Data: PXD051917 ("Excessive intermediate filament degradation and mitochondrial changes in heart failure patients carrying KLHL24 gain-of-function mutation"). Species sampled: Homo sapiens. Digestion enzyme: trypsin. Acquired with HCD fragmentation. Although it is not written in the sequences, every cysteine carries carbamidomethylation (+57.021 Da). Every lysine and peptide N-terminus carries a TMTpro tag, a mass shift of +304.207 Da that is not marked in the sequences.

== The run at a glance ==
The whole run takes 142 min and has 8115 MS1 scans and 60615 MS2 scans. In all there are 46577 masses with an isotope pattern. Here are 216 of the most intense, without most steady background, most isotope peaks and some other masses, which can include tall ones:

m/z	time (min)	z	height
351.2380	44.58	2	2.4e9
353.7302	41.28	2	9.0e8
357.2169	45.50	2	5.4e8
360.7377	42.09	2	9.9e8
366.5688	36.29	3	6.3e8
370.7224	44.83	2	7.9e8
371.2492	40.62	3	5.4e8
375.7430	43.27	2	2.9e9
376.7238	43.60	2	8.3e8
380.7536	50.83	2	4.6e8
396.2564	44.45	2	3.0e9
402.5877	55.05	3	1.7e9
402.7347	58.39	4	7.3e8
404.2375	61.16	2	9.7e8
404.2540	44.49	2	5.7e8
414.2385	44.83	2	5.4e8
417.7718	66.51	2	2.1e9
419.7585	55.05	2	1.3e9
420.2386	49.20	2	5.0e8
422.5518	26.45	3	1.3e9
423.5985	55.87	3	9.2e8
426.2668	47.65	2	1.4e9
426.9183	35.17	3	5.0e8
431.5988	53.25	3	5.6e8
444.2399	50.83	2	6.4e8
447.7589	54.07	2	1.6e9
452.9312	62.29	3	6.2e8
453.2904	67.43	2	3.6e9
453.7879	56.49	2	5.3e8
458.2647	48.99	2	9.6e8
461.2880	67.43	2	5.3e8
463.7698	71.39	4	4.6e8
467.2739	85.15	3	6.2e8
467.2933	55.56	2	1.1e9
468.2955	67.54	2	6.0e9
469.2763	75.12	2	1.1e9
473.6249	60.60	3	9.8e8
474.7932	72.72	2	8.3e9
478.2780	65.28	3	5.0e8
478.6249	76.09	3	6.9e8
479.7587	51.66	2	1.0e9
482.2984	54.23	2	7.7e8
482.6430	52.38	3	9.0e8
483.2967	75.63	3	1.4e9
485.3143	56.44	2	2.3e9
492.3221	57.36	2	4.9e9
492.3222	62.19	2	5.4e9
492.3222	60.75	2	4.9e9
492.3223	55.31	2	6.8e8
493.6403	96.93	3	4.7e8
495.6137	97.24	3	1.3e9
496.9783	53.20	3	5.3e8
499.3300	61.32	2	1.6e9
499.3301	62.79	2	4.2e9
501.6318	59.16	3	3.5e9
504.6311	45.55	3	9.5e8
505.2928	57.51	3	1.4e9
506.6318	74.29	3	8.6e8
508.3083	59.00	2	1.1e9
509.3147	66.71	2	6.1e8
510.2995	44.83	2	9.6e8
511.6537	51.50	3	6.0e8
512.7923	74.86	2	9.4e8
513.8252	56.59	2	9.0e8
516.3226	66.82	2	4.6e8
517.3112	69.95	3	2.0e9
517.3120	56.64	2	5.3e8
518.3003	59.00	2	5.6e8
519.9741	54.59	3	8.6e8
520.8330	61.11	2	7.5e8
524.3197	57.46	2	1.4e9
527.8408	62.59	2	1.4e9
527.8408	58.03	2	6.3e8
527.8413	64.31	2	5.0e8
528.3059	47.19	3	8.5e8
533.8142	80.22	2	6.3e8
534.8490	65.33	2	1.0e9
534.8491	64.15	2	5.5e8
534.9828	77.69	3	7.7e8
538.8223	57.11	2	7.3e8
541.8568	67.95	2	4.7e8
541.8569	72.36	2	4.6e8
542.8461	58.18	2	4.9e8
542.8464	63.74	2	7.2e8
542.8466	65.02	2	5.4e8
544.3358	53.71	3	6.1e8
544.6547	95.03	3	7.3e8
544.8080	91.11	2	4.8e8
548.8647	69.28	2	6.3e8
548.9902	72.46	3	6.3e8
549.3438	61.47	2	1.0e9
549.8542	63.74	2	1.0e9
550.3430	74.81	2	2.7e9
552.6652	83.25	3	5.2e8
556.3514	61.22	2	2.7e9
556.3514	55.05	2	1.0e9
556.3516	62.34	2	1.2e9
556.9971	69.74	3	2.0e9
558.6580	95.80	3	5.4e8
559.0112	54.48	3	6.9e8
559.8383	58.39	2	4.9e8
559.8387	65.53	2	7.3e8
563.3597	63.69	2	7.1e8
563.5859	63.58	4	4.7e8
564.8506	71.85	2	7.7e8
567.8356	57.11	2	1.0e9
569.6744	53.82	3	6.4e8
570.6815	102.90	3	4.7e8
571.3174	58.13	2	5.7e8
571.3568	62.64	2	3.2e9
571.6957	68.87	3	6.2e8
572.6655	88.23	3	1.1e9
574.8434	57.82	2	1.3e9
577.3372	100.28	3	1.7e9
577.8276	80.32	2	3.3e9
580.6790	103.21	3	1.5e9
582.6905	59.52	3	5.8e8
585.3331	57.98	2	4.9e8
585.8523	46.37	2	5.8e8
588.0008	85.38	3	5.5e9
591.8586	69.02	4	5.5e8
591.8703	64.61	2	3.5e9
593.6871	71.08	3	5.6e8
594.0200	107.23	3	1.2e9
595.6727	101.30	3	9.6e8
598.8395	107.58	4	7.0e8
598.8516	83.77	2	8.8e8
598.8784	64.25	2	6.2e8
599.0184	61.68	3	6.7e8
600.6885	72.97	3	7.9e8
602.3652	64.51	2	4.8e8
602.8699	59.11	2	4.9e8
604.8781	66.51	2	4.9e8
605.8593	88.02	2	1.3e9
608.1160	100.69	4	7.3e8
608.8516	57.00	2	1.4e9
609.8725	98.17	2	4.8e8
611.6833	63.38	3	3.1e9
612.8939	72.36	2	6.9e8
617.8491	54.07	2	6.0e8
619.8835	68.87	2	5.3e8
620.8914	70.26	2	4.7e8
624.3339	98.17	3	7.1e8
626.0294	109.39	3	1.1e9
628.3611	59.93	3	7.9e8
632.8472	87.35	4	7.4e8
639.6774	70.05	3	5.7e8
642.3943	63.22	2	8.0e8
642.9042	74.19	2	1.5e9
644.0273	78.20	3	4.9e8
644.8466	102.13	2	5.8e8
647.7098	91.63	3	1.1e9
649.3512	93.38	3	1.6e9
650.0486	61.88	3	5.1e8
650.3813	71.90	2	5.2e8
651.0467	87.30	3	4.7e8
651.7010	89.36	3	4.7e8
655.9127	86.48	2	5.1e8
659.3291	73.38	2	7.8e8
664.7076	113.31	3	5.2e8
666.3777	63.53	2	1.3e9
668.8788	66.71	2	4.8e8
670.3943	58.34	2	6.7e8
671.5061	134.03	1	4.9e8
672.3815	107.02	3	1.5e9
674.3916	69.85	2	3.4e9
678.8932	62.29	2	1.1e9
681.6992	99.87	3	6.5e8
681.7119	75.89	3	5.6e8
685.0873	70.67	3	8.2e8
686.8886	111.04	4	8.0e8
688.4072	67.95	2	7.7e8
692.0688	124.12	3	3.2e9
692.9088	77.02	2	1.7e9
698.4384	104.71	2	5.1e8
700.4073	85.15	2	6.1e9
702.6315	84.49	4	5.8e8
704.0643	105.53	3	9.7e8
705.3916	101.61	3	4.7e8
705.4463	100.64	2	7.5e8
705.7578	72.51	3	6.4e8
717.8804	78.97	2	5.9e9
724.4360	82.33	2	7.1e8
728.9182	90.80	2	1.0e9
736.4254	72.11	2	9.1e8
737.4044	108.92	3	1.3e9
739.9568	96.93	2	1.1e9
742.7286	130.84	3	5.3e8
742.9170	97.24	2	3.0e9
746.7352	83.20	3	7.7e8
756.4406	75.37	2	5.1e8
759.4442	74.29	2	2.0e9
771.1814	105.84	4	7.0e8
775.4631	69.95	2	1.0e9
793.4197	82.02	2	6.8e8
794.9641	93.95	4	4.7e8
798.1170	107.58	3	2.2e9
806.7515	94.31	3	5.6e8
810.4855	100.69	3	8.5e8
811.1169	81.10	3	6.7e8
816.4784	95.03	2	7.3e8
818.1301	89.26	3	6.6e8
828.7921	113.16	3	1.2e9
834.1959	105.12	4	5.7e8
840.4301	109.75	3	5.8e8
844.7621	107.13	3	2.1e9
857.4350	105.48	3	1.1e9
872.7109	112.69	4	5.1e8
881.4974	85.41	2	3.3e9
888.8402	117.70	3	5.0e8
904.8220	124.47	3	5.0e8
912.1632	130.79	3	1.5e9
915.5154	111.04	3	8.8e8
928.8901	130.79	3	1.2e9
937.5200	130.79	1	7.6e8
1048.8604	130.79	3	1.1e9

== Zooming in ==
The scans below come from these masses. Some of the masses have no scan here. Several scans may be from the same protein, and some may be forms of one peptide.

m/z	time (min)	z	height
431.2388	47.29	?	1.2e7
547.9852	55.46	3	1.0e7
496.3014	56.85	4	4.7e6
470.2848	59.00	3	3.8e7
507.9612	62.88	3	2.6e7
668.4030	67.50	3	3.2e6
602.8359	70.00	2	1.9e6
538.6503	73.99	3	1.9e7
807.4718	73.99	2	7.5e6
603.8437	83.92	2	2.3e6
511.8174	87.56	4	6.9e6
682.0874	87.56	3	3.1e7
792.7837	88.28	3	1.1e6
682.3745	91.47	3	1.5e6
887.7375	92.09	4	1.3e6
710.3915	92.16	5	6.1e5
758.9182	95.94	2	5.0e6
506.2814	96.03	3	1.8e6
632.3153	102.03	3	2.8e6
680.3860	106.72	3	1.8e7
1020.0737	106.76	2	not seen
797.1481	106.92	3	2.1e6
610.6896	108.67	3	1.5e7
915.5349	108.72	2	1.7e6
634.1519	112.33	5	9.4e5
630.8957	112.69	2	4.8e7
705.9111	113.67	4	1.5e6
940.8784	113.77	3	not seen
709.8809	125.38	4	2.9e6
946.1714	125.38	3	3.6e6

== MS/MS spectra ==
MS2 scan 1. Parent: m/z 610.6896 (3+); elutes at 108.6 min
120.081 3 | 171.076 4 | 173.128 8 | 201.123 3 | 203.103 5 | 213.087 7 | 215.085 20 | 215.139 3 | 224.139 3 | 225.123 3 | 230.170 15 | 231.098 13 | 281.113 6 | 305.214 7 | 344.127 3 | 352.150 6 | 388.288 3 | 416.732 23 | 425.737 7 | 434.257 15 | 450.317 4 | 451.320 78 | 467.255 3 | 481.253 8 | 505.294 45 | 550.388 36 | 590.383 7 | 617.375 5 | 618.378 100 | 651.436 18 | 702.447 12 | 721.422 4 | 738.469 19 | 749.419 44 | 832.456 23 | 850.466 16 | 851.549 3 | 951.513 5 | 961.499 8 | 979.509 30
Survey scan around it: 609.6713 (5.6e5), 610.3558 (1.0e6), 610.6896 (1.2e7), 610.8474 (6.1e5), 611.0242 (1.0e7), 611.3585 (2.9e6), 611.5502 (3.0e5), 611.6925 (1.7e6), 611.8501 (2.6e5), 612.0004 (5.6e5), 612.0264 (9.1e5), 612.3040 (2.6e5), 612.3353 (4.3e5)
Marked peaks:
ion	m/z
y1	451.320
y2	550.388
y3	651.436
y4	738.469
y5	851.549
b1	434.257
b2	505.294
b3	618.378
b4	749.419
b5	850.466
b6	979.509
b5-H2O	832.456
b6-H2O	961.499
a3	590.383
a4	721.422
a6	951.513
internal LS-CO	173.128
internal LS	201.123
internal TE-CO	203.103
internal TE-H2O	213.087
internal TE	231.098
cleaved tag	305.214
Likeliest peptide: EALMTELSTVK
Estimated probability: 99%
Other possibilities: none

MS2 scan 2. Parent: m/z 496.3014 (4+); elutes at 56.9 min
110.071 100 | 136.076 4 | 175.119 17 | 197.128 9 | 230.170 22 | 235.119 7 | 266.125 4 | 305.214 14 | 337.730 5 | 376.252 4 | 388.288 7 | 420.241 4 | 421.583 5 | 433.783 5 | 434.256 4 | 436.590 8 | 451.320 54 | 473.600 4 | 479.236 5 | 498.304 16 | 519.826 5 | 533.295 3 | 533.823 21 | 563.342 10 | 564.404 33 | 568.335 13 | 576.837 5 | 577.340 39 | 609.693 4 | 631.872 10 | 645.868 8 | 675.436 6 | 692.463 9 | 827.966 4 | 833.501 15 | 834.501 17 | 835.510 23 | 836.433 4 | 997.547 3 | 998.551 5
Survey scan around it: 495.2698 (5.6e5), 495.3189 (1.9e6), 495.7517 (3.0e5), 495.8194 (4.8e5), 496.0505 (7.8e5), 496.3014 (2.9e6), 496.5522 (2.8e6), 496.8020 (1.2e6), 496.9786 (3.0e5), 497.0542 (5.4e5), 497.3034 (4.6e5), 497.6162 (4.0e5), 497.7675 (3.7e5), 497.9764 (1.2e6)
Marked peaks:
ion	m/z
y1	451.320
y2	564.404
y3	692.463
b1	434.256
b2^2+	433.783
b3^2+	498.304
b4^2+	533.823
b5^2+	577.340
b6^2+	645.868
b7^3+	473.600
y3-NH3	675.436
b5-H2O^2+	568.335
internal HQ	266.125
immonium H	110.071
cleaved tag	305.214
Likeliest peptide: EKEASHQLK
Estimated probability: 99%
Other possibilities: none

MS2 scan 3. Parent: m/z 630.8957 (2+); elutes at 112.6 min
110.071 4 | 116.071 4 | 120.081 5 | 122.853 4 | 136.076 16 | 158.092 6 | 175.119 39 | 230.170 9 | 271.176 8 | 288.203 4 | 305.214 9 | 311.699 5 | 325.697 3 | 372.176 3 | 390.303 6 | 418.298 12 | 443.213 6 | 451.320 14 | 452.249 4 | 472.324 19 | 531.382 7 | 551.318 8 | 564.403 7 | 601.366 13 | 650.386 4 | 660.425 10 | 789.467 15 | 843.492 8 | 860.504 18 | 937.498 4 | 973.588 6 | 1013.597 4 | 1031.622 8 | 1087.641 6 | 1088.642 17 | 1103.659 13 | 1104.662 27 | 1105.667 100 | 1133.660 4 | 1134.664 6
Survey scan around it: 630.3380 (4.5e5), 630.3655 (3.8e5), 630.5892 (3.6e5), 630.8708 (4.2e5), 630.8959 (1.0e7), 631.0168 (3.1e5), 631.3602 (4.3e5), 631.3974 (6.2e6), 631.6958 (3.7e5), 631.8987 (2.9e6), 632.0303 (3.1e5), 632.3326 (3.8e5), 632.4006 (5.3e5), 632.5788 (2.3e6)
Marked peaks:
ion	m/z
y1	175.119
y2	288.203
y4	472.324
y5	601.366
y7	843.492
b1	418.298
b2	531.382
b3	660.425
b4	789.467
b5	860.504
b6	973.588
y1-NH3	158.092
y2-NH3	271.176
a1	390.303
internal LEE	372.176
internal LEEA	443.213
cleaved tag	305.214
Likeliest peptide: LLEEALLR
Estimated probability: 90%
Other possibilities: IIEEALIR [5%]
Leucine and isoleucine cannot be told apart here.

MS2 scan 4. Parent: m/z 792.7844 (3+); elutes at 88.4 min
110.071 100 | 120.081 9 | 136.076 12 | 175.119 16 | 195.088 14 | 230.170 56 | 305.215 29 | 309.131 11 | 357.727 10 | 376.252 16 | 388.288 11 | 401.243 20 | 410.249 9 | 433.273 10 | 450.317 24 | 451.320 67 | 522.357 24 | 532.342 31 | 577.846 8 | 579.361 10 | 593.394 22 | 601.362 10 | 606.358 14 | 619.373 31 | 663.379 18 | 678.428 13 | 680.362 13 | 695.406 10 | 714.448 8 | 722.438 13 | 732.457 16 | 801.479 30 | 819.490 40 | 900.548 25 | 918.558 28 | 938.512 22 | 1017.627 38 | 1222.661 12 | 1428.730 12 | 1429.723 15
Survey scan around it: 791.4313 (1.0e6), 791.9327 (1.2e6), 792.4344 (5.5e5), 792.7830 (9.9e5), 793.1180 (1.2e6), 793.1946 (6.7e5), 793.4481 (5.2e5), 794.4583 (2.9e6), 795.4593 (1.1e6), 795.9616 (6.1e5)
Marked peaks:
ion	m/z
y1	451.320
y2	522.357
y3	593.394
y4	722.438
y6	938.512
y9	1222.661
y10^2+	680.362
b1	376.252
b2	433.273
b3	532.342
b4	619.373
b5	732.457
b6	819.490
b7	918.558
b8	1017.627
b9^2+	577.846
b10^2+	606.358
b11^2+	663.379
b4-H2O	601.362
b5-H2O	714.448
b6-H2O	801.479
b7-H2O	900.548
internal HG	195.088
internal HGN	309.131
immonium H	110.071
cleaved tag	305.215
Likeliest peptide: AGVSISVVHGNLSEEAAK
Estimated probability: 99%
Other possibilities: none

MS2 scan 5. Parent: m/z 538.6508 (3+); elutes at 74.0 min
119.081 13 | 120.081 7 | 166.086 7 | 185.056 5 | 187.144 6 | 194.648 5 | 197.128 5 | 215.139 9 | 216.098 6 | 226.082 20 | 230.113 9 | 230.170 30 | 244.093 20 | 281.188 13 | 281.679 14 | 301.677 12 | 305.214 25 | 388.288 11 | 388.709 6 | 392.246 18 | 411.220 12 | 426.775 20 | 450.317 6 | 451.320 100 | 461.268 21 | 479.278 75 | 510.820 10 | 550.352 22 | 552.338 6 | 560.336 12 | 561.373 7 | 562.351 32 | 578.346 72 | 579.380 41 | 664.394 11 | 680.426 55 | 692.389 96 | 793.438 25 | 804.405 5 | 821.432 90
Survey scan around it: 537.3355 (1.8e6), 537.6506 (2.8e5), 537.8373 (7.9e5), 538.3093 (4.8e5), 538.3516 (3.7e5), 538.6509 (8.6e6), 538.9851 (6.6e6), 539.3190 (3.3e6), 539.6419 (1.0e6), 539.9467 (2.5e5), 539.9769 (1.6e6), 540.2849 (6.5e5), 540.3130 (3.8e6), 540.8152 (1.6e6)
Marked peaks:
ion	m/z
y1	451.320
y2	579.380
y3	680.426
b1	392.246
b2	479.278
b3	578.346
b4	692.389
b5	821.432
y2-NH3	562.351
y2-NH3^2+	281.679
b2-H2O	461.268
b3-H2O	560.336
b5-NH3	804.405
a3	550.352
a4	664.394
a5	793.438
internal LT-CO	187.144
internal LT-H2O	197.128
internal LT	215.139
internal NE-CO	216.098
internal NE-H2O	226.082
internal TQ	230.113
internal NE	244.093
cleaved tag	305.214
Likeliest peptide: SSVNELTQK
Estimated probability: 99%
Other possibilities: none

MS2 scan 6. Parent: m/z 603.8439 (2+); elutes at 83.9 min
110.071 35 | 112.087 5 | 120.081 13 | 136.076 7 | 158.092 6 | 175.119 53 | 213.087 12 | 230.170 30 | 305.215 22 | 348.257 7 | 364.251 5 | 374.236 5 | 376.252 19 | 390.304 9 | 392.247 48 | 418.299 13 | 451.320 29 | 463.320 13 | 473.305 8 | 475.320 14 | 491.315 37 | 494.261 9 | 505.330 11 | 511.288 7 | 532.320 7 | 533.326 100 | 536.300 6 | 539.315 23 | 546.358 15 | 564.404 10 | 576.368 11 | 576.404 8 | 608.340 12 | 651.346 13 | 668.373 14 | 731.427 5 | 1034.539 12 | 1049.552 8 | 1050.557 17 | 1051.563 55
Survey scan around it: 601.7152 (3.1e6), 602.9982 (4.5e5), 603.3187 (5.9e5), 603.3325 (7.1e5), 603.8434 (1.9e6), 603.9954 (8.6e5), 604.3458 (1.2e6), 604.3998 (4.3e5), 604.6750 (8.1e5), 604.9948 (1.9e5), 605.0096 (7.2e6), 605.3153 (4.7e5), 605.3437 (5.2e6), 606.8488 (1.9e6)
Marked peaks:
ion	m/z
y1	175.119
y6	668.373
b1	392.247
b2	539.315
y1-NH3	158.092
y6-NH3	651.346
a1	364.251
internal PPLAD	494.261
immonium R-NH3	112.087
immonium F	120.081
cleaved tag	305.215
Likeliest peptide: SFPPLADR
Estimated probability: 90%
Other possibilities: none

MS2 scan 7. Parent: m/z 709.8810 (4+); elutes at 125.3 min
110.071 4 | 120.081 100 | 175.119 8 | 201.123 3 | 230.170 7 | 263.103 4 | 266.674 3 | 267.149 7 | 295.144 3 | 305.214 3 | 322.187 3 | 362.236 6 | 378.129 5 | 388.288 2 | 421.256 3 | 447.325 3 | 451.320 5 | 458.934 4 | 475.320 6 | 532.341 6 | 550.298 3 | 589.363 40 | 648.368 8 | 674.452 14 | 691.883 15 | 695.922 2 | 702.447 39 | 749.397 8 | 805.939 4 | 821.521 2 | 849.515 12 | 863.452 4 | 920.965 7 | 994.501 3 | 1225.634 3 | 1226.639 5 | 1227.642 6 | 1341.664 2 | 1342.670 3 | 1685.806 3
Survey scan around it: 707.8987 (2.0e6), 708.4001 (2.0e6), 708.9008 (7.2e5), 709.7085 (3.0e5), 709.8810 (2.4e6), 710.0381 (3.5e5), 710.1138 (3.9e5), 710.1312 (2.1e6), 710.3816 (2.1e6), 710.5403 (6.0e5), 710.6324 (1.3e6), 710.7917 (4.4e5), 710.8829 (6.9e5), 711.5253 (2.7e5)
Marked peaks:
ion	m/z
y1	175.119
y2	322.187
y3	421.256
y4	550.298
y8^2+	648.368
y9^2+	691.883
y10^2+	749.397
y11^2+	805.939
y12^2+	863.452
y13^2+	920.965
y14^2+	994.501
b1	362.236
b2	475.320
b3	532.341
b4	589.363
b5	702.447
b6	849.515
b9	1226.639
a2	447.325
a5	674.452
a6	821.521
internal FD	263.103
internal FF-CO	267.149
internal FF	295.144
internal FDD	378.129
immonium F	120.081
cleaved tag	305.214
b9 13C	1227.642
Likeliest peptide: GIGGIFFDDLDSPSKEEVFR
Estimated probability: 99%
Other possibilities: none

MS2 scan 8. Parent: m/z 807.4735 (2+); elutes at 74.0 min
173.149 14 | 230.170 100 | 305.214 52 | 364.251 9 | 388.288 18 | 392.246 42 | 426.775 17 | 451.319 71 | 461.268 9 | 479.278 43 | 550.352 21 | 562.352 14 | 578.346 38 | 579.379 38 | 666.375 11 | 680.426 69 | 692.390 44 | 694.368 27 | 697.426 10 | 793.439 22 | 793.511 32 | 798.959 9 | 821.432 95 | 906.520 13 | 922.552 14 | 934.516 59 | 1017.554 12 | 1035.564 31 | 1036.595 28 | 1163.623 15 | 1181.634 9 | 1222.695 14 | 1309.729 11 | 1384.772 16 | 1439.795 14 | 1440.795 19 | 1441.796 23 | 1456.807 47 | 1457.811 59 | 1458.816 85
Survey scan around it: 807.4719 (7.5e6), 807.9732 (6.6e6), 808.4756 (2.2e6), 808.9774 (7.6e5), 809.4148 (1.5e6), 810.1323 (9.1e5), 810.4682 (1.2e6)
The same neutral mass as scan 5, at another charge and at about the same time. Recurring here: scan 5's b1, b2, b3, b4, b5, y1, y2 and y3.
Marked peaks:
ion	m/z
y1	451.319
y2	579.379
y3	680.426
y4	793.511
y5	922.552
y6	1036.595
y8	1222.695
b1	392.246
b2	479.278
b3	578.346
b4	692.390
b5	821.432
b6	934.516
b7	1035.564
b8	1163.623
y2-NH3	562.352
b2-H2O	461.268
b7-H2O	1017.554
a1	364.251
a3	550.352
a5	793.439
a6	906.520
parent-NH3^2+	798.959
cleaved tag	305.214
Likeliest peptide: SSVNELTQK
Estimated probability: 99%
Other possibilities: none

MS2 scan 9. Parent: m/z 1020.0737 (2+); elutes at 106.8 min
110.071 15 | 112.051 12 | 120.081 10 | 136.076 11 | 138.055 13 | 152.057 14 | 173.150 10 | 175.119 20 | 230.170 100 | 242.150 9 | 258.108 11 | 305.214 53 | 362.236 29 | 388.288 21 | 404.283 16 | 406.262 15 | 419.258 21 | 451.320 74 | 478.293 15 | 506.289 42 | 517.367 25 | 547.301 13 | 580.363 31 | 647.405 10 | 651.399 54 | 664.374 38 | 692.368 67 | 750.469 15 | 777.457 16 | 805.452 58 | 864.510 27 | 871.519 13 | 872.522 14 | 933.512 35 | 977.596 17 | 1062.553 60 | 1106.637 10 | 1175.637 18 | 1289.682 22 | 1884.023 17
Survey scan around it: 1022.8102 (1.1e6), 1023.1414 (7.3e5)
Marked peaks:
ion	m/z
y1	451.320
y2	580.363
y3	651.399
y4	750.469
y5	864.510
y6	977.596
y7	1106.637
b1	362.236
b2	419.258
b3	506.289
b4	692.368
b5	805.452
b6	933.512
b7	1062.553
b8	1175.637
b9	1289.682
a3	478.293
a4	664.374
a5	777.457
internal IQ	242.150
internal QE	258.108
cleaved tag	305.214
Likeliest peptide: GGSWIQEINVAEK
Estimated probability: 99%
Other possibilities: none

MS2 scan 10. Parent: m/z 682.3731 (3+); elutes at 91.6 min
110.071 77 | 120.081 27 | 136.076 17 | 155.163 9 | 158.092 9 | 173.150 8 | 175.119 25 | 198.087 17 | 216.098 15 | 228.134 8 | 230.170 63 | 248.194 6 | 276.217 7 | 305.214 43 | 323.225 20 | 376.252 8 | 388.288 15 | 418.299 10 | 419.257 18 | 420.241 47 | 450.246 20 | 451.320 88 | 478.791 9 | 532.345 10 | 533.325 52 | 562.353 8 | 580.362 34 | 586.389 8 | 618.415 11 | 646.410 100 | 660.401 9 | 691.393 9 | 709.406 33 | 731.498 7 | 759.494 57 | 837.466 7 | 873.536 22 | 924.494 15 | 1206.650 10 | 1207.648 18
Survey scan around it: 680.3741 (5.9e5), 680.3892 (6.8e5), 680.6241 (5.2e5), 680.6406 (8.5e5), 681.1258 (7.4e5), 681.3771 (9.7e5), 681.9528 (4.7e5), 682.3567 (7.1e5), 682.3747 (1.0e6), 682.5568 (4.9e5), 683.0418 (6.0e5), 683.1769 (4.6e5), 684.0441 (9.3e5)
Marked peaks:
ion	m/z
y1	451.320
y2	580.362
y3	709.406
y4	837.466
y5	924.494
b1	420.241
b2	533.325
b3	646.410
b4	759.494
b5	873.536
y2-H2O	562.353
y3-H2O	691.393
a3	618.415
a4	731.498
internal NT-H2O	198.087
internal NT	216.098
internal LN	228.134
cleaved tag	305.214
Likeliest peptide: DLLLNTM[Oxidation]SQEEK
Estimated probability: 99%
Other possibilities: none

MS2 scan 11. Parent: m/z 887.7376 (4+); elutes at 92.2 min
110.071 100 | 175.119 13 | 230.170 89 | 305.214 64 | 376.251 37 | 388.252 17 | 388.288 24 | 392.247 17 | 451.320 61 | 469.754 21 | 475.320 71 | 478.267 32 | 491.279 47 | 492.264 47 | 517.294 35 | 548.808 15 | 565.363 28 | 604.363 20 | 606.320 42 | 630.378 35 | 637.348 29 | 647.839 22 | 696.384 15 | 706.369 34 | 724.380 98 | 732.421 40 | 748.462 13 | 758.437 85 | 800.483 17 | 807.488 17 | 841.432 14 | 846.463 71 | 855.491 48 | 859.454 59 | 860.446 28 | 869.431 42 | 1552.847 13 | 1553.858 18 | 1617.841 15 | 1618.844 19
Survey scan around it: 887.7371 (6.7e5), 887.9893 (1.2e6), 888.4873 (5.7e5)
Marked peaks:
ion	m/z
y1	451.320
y2	565.363
y4	807.488
y7^2+	748.462
b1	376.251
b2	491.279
b3	604.363
b4	732.421
b5	846.463
b6^2+	492.264
b7^2+	548.808
b8^2+	606.320
b9-H2O^2+	647.839
immonium H	110.071
cleaved tag	305.214
Likeliest peptide: ADLQNHLDTAQNALQDKQQELNK
Estimated probability: 99%
Other possibilities: none

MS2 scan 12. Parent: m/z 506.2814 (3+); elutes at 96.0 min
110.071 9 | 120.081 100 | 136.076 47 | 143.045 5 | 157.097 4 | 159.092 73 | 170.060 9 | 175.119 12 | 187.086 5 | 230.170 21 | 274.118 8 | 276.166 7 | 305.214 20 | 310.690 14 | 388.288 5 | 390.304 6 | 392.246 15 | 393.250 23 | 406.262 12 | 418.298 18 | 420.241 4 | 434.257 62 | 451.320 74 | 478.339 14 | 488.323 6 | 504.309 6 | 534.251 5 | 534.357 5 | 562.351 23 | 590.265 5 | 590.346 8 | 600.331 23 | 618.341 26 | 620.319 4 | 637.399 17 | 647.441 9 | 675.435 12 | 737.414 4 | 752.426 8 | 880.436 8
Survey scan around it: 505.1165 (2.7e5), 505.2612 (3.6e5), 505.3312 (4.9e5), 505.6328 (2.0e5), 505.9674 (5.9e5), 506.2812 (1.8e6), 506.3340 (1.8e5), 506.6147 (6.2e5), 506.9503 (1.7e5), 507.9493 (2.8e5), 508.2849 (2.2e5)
Marked peaks:
ion	m/z
y1	451.320
y2	637.399
y3	752.426
b1	434.257
b3	618.341
b5	880.436
y2-NH3^2+	310.690
b3-H2O	600.331
a1	406.262
a3	590.346
immonium F	120.081
immonium W	159.092
cleaved tag	305.214
Likeliest peptide: EPSFDWK
Estimated probability: 98%
Other possibilities: none

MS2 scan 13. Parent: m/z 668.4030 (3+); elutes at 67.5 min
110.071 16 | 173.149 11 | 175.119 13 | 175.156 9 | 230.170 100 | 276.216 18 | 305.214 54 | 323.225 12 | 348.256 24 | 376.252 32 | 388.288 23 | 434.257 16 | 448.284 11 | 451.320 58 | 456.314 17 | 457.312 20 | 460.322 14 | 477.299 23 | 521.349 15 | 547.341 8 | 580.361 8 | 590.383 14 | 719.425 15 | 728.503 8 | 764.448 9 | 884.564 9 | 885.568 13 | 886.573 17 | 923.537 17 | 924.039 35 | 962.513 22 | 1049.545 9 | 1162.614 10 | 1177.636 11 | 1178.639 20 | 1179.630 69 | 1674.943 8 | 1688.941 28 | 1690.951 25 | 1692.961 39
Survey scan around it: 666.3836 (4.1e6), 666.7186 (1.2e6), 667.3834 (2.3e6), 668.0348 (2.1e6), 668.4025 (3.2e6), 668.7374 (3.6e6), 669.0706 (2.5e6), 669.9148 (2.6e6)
Marked peaks:
ion	m/z
y1	451.320
y4^2+	521.349
b1	376.252
b2	477.299
b3	590.383
b4	719.425
b6	962.513
b7	1049.545
a1	348.256
cleaved tag	305.214
Likeliest peptide: ATLEQDSAKK
Estimated probability: 99%
Other possibilities: none

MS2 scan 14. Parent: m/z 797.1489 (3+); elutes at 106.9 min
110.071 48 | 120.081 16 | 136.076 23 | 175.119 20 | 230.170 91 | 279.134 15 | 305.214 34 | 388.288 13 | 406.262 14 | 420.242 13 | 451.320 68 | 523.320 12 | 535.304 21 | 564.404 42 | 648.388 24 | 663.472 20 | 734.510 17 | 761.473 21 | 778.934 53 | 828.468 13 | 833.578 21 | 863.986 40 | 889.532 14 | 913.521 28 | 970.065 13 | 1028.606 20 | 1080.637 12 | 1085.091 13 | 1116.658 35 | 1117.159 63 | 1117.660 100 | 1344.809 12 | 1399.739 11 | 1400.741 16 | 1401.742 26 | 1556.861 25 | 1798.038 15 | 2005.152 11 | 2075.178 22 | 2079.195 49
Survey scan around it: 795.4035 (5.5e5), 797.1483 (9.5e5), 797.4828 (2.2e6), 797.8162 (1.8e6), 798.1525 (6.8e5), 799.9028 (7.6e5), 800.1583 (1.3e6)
Marked peaks:
ion	m/z
y1	451.320
y2	564.404
y3	663.472
y4	734.510
y5	833.578
y10	1344.809
b1	406.262
b2	535.304
b3	648.388
b4	761.473
b5	889.532
b6^2+	523.320
b11	1556.861
b11^2+	778.934
b12^2+	828.468
b13^2+	863.986
b14^2+	913.521
b15^2+	970.065
b6-NH3	1028.606
cleaved tag	305.214
Likeliest peptide: TELLQRPGIEDVAVLK
Estimated probability: 99%
Other possibilities: none

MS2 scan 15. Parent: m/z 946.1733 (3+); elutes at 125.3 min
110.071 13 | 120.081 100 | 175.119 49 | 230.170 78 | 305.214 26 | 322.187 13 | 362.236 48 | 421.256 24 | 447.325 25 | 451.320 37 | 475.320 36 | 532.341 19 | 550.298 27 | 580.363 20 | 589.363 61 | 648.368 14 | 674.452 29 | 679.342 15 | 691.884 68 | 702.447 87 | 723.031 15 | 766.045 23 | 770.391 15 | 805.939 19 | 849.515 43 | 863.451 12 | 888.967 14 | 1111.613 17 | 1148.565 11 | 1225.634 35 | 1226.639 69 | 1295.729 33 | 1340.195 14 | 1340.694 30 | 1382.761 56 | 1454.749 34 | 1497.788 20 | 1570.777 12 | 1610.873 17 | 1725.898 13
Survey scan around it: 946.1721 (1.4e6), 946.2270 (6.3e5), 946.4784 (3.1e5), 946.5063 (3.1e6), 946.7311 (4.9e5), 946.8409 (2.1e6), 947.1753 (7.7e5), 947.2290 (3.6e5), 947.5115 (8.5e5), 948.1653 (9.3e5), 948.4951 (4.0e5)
The same neutral mass as scan 7, at another charge and at about the same time. Recurring here: scan 7's y1, y2, y3, y4, y8^2+, y9^2+, y11^2+ and y12^2+.
Marked peaks:
ion	m/z
y1	175.119
y2	322.187
y3	421.256
y4	550.298
y5	679.342
y8	1295.729
y8^2+	648.368
y9	1382.761
y9^2+	691.884
y10	1497.788
y11	1610.873
y11^2+	805.939
y12^2+	863.451
b1	362.236
b2	475.320
b3	532.341
b4	589.363
b5	702.447
b6	849.515
b8	1111.613
b9	1226.639
b11	1454.749
a2	447.325
a5	674.452
immonium F	120.081
cleaved tag	305.214
Likeliest peptide: GIGGIFFDDLDSPSKEEVFR
Estimated probability: 99%
Other possibilities: none

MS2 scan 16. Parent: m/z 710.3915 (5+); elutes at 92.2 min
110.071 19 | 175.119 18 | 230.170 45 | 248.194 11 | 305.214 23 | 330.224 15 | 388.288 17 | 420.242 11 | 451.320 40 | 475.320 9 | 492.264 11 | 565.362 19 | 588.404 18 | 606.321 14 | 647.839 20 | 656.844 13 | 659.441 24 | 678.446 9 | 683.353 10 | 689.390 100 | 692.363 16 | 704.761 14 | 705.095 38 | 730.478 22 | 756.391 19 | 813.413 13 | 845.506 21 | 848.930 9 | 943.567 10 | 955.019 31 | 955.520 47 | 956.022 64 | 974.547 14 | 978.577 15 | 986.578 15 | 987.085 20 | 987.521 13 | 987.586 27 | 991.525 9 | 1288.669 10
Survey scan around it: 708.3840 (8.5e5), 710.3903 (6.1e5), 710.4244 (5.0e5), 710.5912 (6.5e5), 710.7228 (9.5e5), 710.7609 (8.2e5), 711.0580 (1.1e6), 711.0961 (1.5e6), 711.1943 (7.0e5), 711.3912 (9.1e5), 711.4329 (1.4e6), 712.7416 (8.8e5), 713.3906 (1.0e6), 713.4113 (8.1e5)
Same neutral mass as scan 11, at another charge and at about the same time. Shared peaks include scan 11's b6^2+, b8^2+, y1 and y2.
Marked peaks:
ion	m/z
y1	451.320
y2	565.362
y3	678.446
b6^2+	492.264
b8^2+	606.321
b9^2+	656.844
b10^2+	692.363
b11^2+	756.391
b12^2+	813.413
b13^2+	848.930
b9-H2O^2+	647.839
b10-H2O^2+	683.353
immonium H	110.071
cleaved tag	305.214
Likeliest peptide: ADLQNHLDTAQNALQDKQQELNK
Estimated probability: 90%
Other possibilities: none

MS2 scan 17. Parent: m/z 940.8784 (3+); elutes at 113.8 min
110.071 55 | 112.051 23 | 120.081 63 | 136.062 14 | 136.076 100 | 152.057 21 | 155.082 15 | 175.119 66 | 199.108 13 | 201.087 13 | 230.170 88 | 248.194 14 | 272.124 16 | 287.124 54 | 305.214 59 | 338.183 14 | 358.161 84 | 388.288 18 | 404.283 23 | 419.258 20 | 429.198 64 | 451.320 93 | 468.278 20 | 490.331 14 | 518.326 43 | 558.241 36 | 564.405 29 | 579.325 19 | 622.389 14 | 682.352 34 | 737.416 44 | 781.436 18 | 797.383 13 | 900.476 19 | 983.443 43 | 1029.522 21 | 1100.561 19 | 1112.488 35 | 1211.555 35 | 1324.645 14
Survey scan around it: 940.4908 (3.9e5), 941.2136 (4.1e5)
Marked peaks:
ion	m/z
y1	451.320
y2	564.405
b1	468.278
immonium Y	136.076
cleaved tag	305.214
Likeliest peptide: YLSLEQKTEELEGQIK
Estimated probability: 60%
Other possibilities: none

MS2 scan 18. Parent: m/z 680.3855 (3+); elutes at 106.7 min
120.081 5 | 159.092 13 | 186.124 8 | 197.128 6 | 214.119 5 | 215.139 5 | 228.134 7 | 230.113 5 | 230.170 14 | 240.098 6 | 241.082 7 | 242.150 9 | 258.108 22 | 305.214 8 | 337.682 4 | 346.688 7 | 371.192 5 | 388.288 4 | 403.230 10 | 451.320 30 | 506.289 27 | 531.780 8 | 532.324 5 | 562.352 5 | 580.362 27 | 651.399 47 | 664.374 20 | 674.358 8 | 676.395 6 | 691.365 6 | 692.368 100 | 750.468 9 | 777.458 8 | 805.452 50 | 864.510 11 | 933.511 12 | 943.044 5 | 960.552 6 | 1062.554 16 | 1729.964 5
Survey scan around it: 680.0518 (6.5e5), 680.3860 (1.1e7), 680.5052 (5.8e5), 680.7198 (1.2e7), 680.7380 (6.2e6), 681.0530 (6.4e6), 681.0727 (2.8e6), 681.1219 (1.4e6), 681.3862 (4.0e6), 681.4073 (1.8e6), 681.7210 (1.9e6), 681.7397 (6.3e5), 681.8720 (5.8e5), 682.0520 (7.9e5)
The same neutral mass as scan 9, in a different charge state and at about the same time. Recurring here: scan 9's b5, b6, b7, y1, y2, y3, y4 and y5.
Marked peaks:
ion	m/z
y1	451.320
y2	580.362
y3	651.399
y4	750.468
y5	864.510
b3	506.289
b4	692.368
b5	805.452
b6	933.511
b7	1062.554
y2-H2O	562.352
b4-H2O	674.358
a4	664.374
a5	777.458
internal NV-CO	186.124
internal NV	214.119
internal IN	228.134
internal QE-CO	230.113
internal QE-H2O	240.098
internal IQ	242.150
internal QE	258.108
internal IQE	371.192
immonium W	159.092
cleaved tag	305.214
Likeliest peptide: GGSWIQEINVAEK
Estimated probability: 99%
Other possibilities: none

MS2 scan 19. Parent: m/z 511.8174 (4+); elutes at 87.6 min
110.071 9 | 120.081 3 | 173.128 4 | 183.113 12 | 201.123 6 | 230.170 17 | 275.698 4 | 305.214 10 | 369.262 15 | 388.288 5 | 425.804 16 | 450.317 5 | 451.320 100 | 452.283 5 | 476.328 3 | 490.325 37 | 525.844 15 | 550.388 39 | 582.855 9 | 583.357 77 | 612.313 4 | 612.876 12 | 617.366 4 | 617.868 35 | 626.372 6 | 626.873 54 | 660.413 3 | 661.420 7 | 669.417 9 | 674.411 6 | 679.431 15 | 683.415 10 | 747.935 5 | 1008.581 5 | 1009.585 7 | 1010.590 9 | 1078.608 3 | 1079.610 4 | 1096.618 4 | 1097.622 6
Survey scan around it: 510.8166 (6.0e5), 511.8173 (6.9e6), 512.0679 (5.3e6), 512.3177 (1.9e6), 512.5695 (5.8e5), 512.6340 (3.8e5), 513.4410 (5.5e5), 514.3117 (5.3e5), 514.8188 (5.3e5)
Marked peaks:
ion	m/z
y1	451.320
y2	550.388
y2^2+	275.698
y3	679.431
b1^2+	369.262
b2^2+	425.804
b3^2+	490.325
b4^2+	525.844
b5^2+	583.357
b6^2+	626.873
b7^2+	683.415
b8^2+	747.935
y3-H2O	661.420
b6-H2O^2+	617.868
b7-H2O^2+	674.411
internal SL-CO	173.128
internal SL-H2O	183.113
internal SL	201.123
cleaved tag	305.214
Likeliest peptide: KLEADSLEVK
Estimated probability: 99%
Other possibilities: none

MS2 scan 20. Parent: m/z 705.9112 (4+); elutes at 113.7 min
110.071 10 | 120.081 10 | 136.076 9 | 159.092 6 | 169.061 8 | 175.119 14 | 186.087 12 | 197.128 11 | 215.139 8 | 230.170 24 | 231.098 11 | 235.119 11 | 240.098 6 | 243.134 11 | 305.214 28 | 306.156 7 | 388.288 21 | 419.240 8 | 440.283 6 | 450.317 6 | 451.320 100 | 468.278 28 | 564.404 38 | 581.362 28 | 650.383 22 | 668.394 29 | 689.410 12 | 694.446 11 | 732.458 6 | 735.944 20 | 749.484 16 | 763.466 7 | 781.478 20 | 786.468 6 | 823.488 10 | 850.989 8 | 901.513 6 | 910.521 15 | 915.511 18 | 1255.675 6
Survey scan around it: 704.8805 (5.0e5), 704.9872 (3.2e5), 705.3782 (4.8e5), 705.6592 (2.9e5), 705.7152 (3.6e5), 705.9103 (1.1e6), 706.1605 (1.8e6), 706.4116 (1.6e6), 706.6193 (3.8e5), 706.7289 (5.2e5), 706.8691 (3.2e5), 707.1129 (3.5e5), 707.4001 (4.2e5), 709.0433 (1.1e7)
Marked peaks:
ion	m/z
y1	451.320
y2	564.404
y4	749.484
b1	468.278
b2	581.362
b3	668.394
b4	781.478
b5	910.521
b7^2+	735.944
b8^2+	786.468
b9^2+	850.989
b10^2+	915.511
y4-NH3	732.458
b3-H2O	650.383
b4-H2O	763.466
a1	440.283
internal GQ	186.087
internal LE-CO	215.139
internal TE	231.098
internal LE	243.134
immonium Y	136.076
cleaved tag	305.214
Likeliest peptide: YLSLEQKTEELEGQIK
Estimated probability: 99%
Other possibilities: none

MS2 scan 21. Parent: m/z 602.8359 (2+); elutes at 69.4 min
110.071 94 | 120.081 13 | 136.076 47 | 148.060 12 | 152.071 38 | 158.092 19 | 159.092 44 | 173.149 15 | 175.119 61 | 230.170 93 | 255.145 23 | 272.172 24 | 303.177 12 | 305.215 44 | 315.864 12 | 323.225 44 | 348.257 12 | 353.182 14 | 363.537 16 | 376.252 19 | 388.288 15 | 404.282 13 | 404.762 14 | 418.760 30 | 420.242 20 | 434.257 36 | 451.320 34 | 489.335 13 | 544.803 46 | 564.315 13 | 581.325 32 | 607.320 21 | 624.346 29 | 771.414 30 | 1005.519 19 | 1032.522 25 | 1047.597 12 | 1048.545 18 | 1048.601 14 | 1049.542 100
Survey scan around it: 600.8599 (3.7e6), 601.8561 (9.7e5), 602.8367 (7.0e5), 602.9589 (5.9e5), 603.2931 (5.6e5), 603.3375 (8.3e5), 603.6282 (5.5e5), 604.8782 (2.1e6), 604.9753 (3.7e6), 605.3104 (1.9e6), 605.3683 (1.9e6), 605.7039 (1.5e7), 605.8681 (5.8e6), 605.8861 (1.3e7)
Marked peaks:
ion	m/z
y1	175.119
y2	272.172
y6	624.346
y7	771.414
b1	434.257
b2	581.325
y1-NH3	158.092
y2-NH3	255.145
y6-NH3	607.320
internal PPGT	353.182
immonium F	120.081
cleaved tag	305.215
Likeliest peptide: EFPPGTPR
Estimated probability: 95%
Other possibilities: none

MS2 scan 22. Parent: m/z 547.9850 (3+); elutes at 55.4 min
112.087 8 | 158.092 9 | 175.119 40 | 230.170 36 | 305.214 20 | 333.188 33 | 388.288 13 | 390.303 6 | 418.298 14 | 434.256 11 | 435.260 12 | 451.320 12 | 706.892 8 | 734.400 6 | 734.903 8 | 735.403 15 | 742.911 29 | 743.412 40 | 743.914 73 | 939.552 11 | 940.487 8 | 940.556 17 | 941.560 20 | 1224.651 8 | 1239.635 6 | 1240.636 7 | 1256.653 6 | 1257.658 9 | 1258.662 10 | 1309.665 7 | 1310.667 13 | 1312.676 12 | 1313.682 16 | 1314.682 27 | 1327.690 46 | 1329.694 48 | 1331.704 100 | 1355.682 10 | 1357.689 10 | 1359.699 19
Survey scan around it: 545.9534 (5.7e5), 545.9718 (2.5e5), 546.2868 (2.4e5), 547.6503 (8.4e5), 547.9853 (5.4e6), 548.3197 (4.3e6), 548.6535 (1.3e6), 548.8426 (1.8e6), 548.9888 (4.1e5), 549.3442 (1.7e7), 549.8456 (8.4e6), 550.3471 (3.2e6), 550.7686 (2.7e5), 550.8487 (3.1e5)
Marked peaks:
ion	m/z
y1	175.119
y3	333.188
y8	1224.651
b1	418.298
y1-NH3	158.092
a1	390.303
immonium R-NH3	112.087
cleaved tag	305.214
Likeliest peptide: LESNKEGTR
Estimated probability: 90%
Other possibilities: none

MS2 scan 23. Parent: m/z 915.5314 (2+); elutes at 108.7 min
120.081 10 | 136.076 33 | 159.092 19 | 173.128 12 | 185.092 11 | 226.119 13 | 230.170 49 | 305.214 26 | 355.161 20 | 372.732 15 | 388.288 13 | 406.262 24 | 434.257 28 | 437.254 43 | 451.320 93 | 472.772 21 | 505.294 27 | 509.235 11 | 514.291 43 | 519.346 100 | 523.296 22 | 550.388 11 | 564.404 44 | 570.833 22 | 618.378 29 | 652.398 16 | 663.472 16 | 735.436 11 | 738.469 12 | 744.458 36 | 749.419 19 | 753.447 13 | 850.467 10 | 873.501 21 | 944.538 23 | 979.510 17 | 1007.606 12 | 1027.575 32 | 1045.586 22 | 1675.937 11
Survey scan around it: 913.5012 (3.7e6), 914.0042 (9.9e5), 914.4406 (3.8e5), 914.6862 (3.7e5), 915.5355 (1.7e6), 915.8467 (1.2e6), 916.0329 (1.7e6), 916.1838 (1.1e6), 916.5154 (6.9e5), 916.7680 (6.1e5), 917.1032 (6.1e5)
Same neutral mass as scan 1, at another charge and at about the same time. Shared peaks include scan 1's b2, b3, b4, b5, b6, y1, y2 and y4.
Marked peaks:
ion	m/z
y1	451.320
y2	550.388
y4	738.469
b1	434.257
b2	505.294
b3	618.378
b4	749.419
b5	850.467
b6	979.510
a1	406.262
cleaved tag	305.214
Likeliest peptide: EALMTELSTVK
Estimated probability: 99%
Other possibilities: none
Another precursor seems to contribute: TLPQEATIETTAISSSM[Oxidation]VIK, charge 3, m/z 915.51; its peaks: b2 519.346, y2 564.404, y3 663.472, b4 744.458, b5 873.501, b6 944.538, b7 1045.586

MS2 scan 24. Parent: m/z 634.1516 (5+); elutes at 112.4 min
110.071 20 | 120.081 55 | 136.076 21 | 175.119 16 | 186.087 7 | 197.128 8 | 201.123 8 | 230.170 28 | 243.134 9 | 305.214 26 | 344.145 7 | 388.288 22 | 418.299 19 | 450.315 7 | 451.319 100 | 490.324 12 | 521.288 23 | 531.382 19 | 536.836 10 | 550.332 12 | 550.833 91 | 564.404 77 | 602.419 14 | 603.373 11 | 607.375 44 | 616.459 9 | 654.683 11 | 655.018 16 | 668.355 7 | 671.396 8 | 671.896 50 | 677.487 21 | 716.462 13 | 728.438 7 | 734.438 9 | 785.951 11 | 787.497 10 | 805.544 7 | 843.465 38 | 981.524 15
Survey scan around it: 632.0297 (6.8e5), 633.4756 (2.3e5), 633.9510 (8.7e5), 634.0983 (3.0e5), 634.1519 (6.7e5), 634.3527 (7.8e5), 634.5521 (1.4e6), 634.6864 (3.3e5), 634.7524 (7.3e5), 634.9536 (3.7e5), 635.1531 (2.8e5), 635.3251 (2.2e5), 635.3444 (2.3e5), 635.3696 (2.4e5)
Marked peaks:
ion	m/z
y1	175.119
y14^2+	981.524
y14^3+	654.683
b1	418.299
b2	531.382
b3	602.419
b4	716.462
b5	787.497
cleaved tag	305.214
y14^3+ 13C	655.018
Likeliest peptide: IIANALSSEPACLAEIEEDKARR with an M+2 precursor
Estimated probability: 90%
Other possibilities: none

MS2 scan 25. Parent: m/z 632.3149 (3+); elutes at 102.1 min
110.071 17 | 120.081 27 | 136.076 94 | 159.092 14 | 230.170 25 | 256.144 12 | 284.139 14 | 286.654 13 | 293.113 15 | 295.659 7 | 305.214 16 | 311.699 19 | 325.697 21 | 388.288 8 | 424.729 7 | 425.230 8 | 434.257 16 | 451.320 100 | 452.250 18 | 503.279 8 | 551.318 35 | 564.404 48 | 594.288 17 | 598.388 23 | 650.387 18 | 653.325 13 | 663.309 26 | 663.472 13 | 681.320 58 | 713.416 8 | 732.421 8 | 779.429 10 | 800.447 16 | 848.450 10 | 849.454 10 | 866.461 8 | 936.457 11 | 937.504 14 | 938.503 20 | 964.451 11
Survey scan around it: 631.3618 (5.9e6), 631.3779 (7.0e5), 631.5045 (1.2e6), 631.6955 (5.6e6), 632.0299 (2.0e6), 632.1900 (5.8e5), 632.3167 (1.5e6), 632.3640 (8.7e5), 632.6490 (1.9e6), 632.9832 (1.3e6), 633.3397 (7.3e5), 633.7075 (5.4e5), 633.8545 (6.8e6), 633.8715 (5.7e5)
Marked peaks:
ion	m/z
y1	451.320
y2	598.388
y3	713.416
y4	800.447
b1	434.257
b2	594.288
b3	681.320
b5	964.451
b3-H2O	663.309
a3	653.325
a5	936.457
immonium F	120.081
immonium W	159.092
cleaved tag	305.214
Likeliest peptide: ECSPWMSDFK
Estimated probability: 99%
Other possibilities: none
Another precursor seems to contribute: M[Oxidation]VVESAYEVIK, charge 3, m/z 631.36; its peaks: b2 551.318, y2 564.404, b3 650.387, y3 663.472, b4 779.429, b5 866.461, b6 937.504

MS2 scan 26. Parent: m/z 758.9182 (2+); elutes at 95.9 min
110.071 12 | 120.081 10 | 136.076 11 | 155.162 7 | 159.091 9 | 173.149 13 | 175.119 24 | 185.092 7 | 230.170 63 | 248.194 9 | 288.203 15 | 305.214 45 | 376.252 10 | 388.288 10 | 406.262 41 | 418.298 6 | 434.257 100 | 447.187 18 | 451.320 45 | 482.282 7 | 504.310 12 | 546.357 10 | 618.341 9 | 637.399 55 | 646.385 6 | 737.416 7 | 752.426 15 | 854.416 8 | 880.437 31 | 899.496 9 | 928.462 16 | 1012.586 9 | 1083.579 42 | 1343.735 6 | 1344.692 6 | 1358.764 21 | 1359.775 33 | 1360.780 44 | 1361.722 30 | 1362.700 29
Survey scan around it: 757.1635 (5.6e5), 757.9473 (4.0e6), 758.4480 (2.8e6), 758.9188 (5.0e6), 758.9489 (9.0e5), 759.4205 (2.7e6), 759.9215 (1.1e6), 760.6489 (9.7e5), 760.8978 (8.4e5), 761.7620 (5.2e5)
Same neutral mass as scan 12, in a different charge state and at about the same time. Shared peaks include that scan's b1, b3, b5, y1, y2 and y3.
Marked peaks:
ion	m/z
y1	451.320
y2	637.399
y3	752.426
y4	899.496
y6	1083.579
b1	434.257
b3	618.341
b5	880.437
a1	406.262
internal PS	185.092
internal PSFD	447.187
immonium F	120.081
immonium W	159.091
cleaved tag	305.214
Likeliest peptide: EPSFDWK
Estimated probability: 99%
Other possibilities: none

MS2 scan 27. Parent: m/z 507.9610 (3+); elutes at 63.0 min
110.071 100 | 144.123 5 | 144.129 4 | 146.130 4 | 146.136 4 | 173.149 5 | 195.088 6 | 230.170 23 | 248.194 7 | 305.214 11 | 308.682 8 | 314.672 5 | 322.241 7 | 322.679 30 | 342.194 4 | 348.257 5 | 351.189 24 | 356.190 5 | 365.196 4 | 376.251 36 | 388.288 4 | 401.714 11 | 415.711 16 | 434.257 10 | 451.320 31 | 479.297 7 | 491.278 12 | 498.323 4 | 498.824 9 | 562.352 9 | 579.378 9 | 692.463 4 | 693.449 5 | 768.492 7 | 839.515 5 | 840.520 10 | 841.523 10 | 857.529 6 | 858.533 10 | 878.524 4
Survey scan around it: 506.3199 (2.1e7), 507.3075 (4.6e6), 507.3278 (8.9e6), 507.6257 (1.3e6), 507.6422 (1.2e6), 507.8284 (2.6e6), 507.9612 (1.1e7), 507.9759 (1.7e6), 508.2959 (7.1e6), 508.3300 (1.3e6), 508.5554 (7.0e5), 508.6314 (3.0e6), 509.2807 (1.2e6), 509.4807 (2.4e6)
Marked peaks:
ion	m/z
y1	451.320
y2	579.378
y3	692.463
y5	878.524
b1	376.251
b3^2+	322.679
b4^2+	351.189
b5^2+	415.711
y2-NH3	562.352
a1	348.257
a2	479.297
internal HG	195.088
immonium H	110.071
cleaved tag	305.214
Likeliest peptide: AMHGELQK
Estimated probability: 99%
Other possibilities: none

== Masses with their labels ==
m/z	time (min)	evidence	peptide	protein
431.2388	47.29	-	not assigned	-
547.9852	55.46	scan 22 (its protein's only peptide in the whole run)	LESNKEGTR	UFC1 (rests on one peptide)
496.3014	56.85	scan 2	EKEASHQLK	EEA1
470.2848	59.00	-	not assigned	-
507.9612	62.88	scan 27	AMHGELQK	PRKDC
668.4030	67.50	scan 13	ATLEQDSAKK	EEA1
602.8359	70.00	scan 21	EFPPGTPR	PRKDC
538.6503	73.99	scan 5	SSVNELTQK	EEA1
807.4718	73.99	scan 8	SSVNELTQK	EEA1
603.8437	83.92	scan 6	SFPPLADR	PRKDC
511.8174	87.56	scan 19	KLEADSLEVK	EEA1
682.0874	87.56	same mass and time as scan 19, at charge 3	KLEADSLEVK	EEA1
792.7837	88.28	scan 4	AGVSISVVHGNLSEEAAK	CPOX
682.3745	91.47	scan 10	DLLLNTM[Oxidation]SQEEK	PRKDC
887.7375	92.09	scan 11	ADLQNHLDTAQNALQDKQQELNK	EEA1
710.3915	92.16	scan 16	ADLQNHLDTAQNALQDKQQELNK	EEA1
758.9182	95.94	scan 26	EPSFDWK	PRKDC
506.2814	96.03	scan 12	EPSFDWK	PRKDC
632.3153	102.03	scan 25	ECSPWMSDFK	PRKDC
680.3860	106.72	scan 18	GGSWIQEINVAEK	PRKDC
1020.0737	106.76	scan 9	GGSWIQEINVAEK	PRKDC
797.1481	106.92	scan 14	TELLQRPGIEDVAVLK	EEA1
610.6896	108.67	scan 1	EALMTELSTVK	EEA1
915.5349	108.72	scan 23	EALMTELSTVK	EEA1
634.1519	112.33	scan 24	IIANALSSEPACLAEIEEDKARR with an M+2 precursor	PRKDC
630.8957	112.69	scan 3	LLEEALLR	PRKDC (or a close relative)
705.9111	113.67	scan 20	YLSLEQKTEELEGQIK	EEA1
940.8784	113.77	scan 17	YLSLEQKTEELEGQIK (uncertain)	EEA1, if the peptide is right
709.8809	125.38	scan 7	GIGGIFFDDLDSPSKEEVFR	CPOX
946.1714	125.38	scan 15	GIGGIFFDDLDSPSKEEVFR	CPOX

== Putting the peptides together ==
- Scans 1, 2, 5, 8, 11, 13, 14, 16, 19, 20 and 23: 8 peptides of Early endosome antigen 1 (EEA1, Q15075). These scans cover residues 212-227, 295-303, 663-685, 718-743, 849-859, 922-930 and 1085-1094 of its 1411 residues. Scan 17 may belong here too.
- Scans 3, 6, 9, 10, 12, 18, 21, 24, 25, 26 and 27: 9 peptides of DNA-dependent protein kinase catalytic subunit (PRKDC, P78527). These scans cover residues 1728-1735, 2370-2377, 2892-2899, 3068-3075, 3336-3358, 3682-3691, 3814-3825, 4008-4014 and 4024-4036 of its 4128 residues. 1 of the peptides could also come from a close relative.
- Scans 4, 7 and 15: 2 peptides of Oxygen-dependent coproporphyrinogen-III oxidase, mitochondrial (CPOX, P36551). These scans cover residues 203-220 and 333-352 of its 454 residues.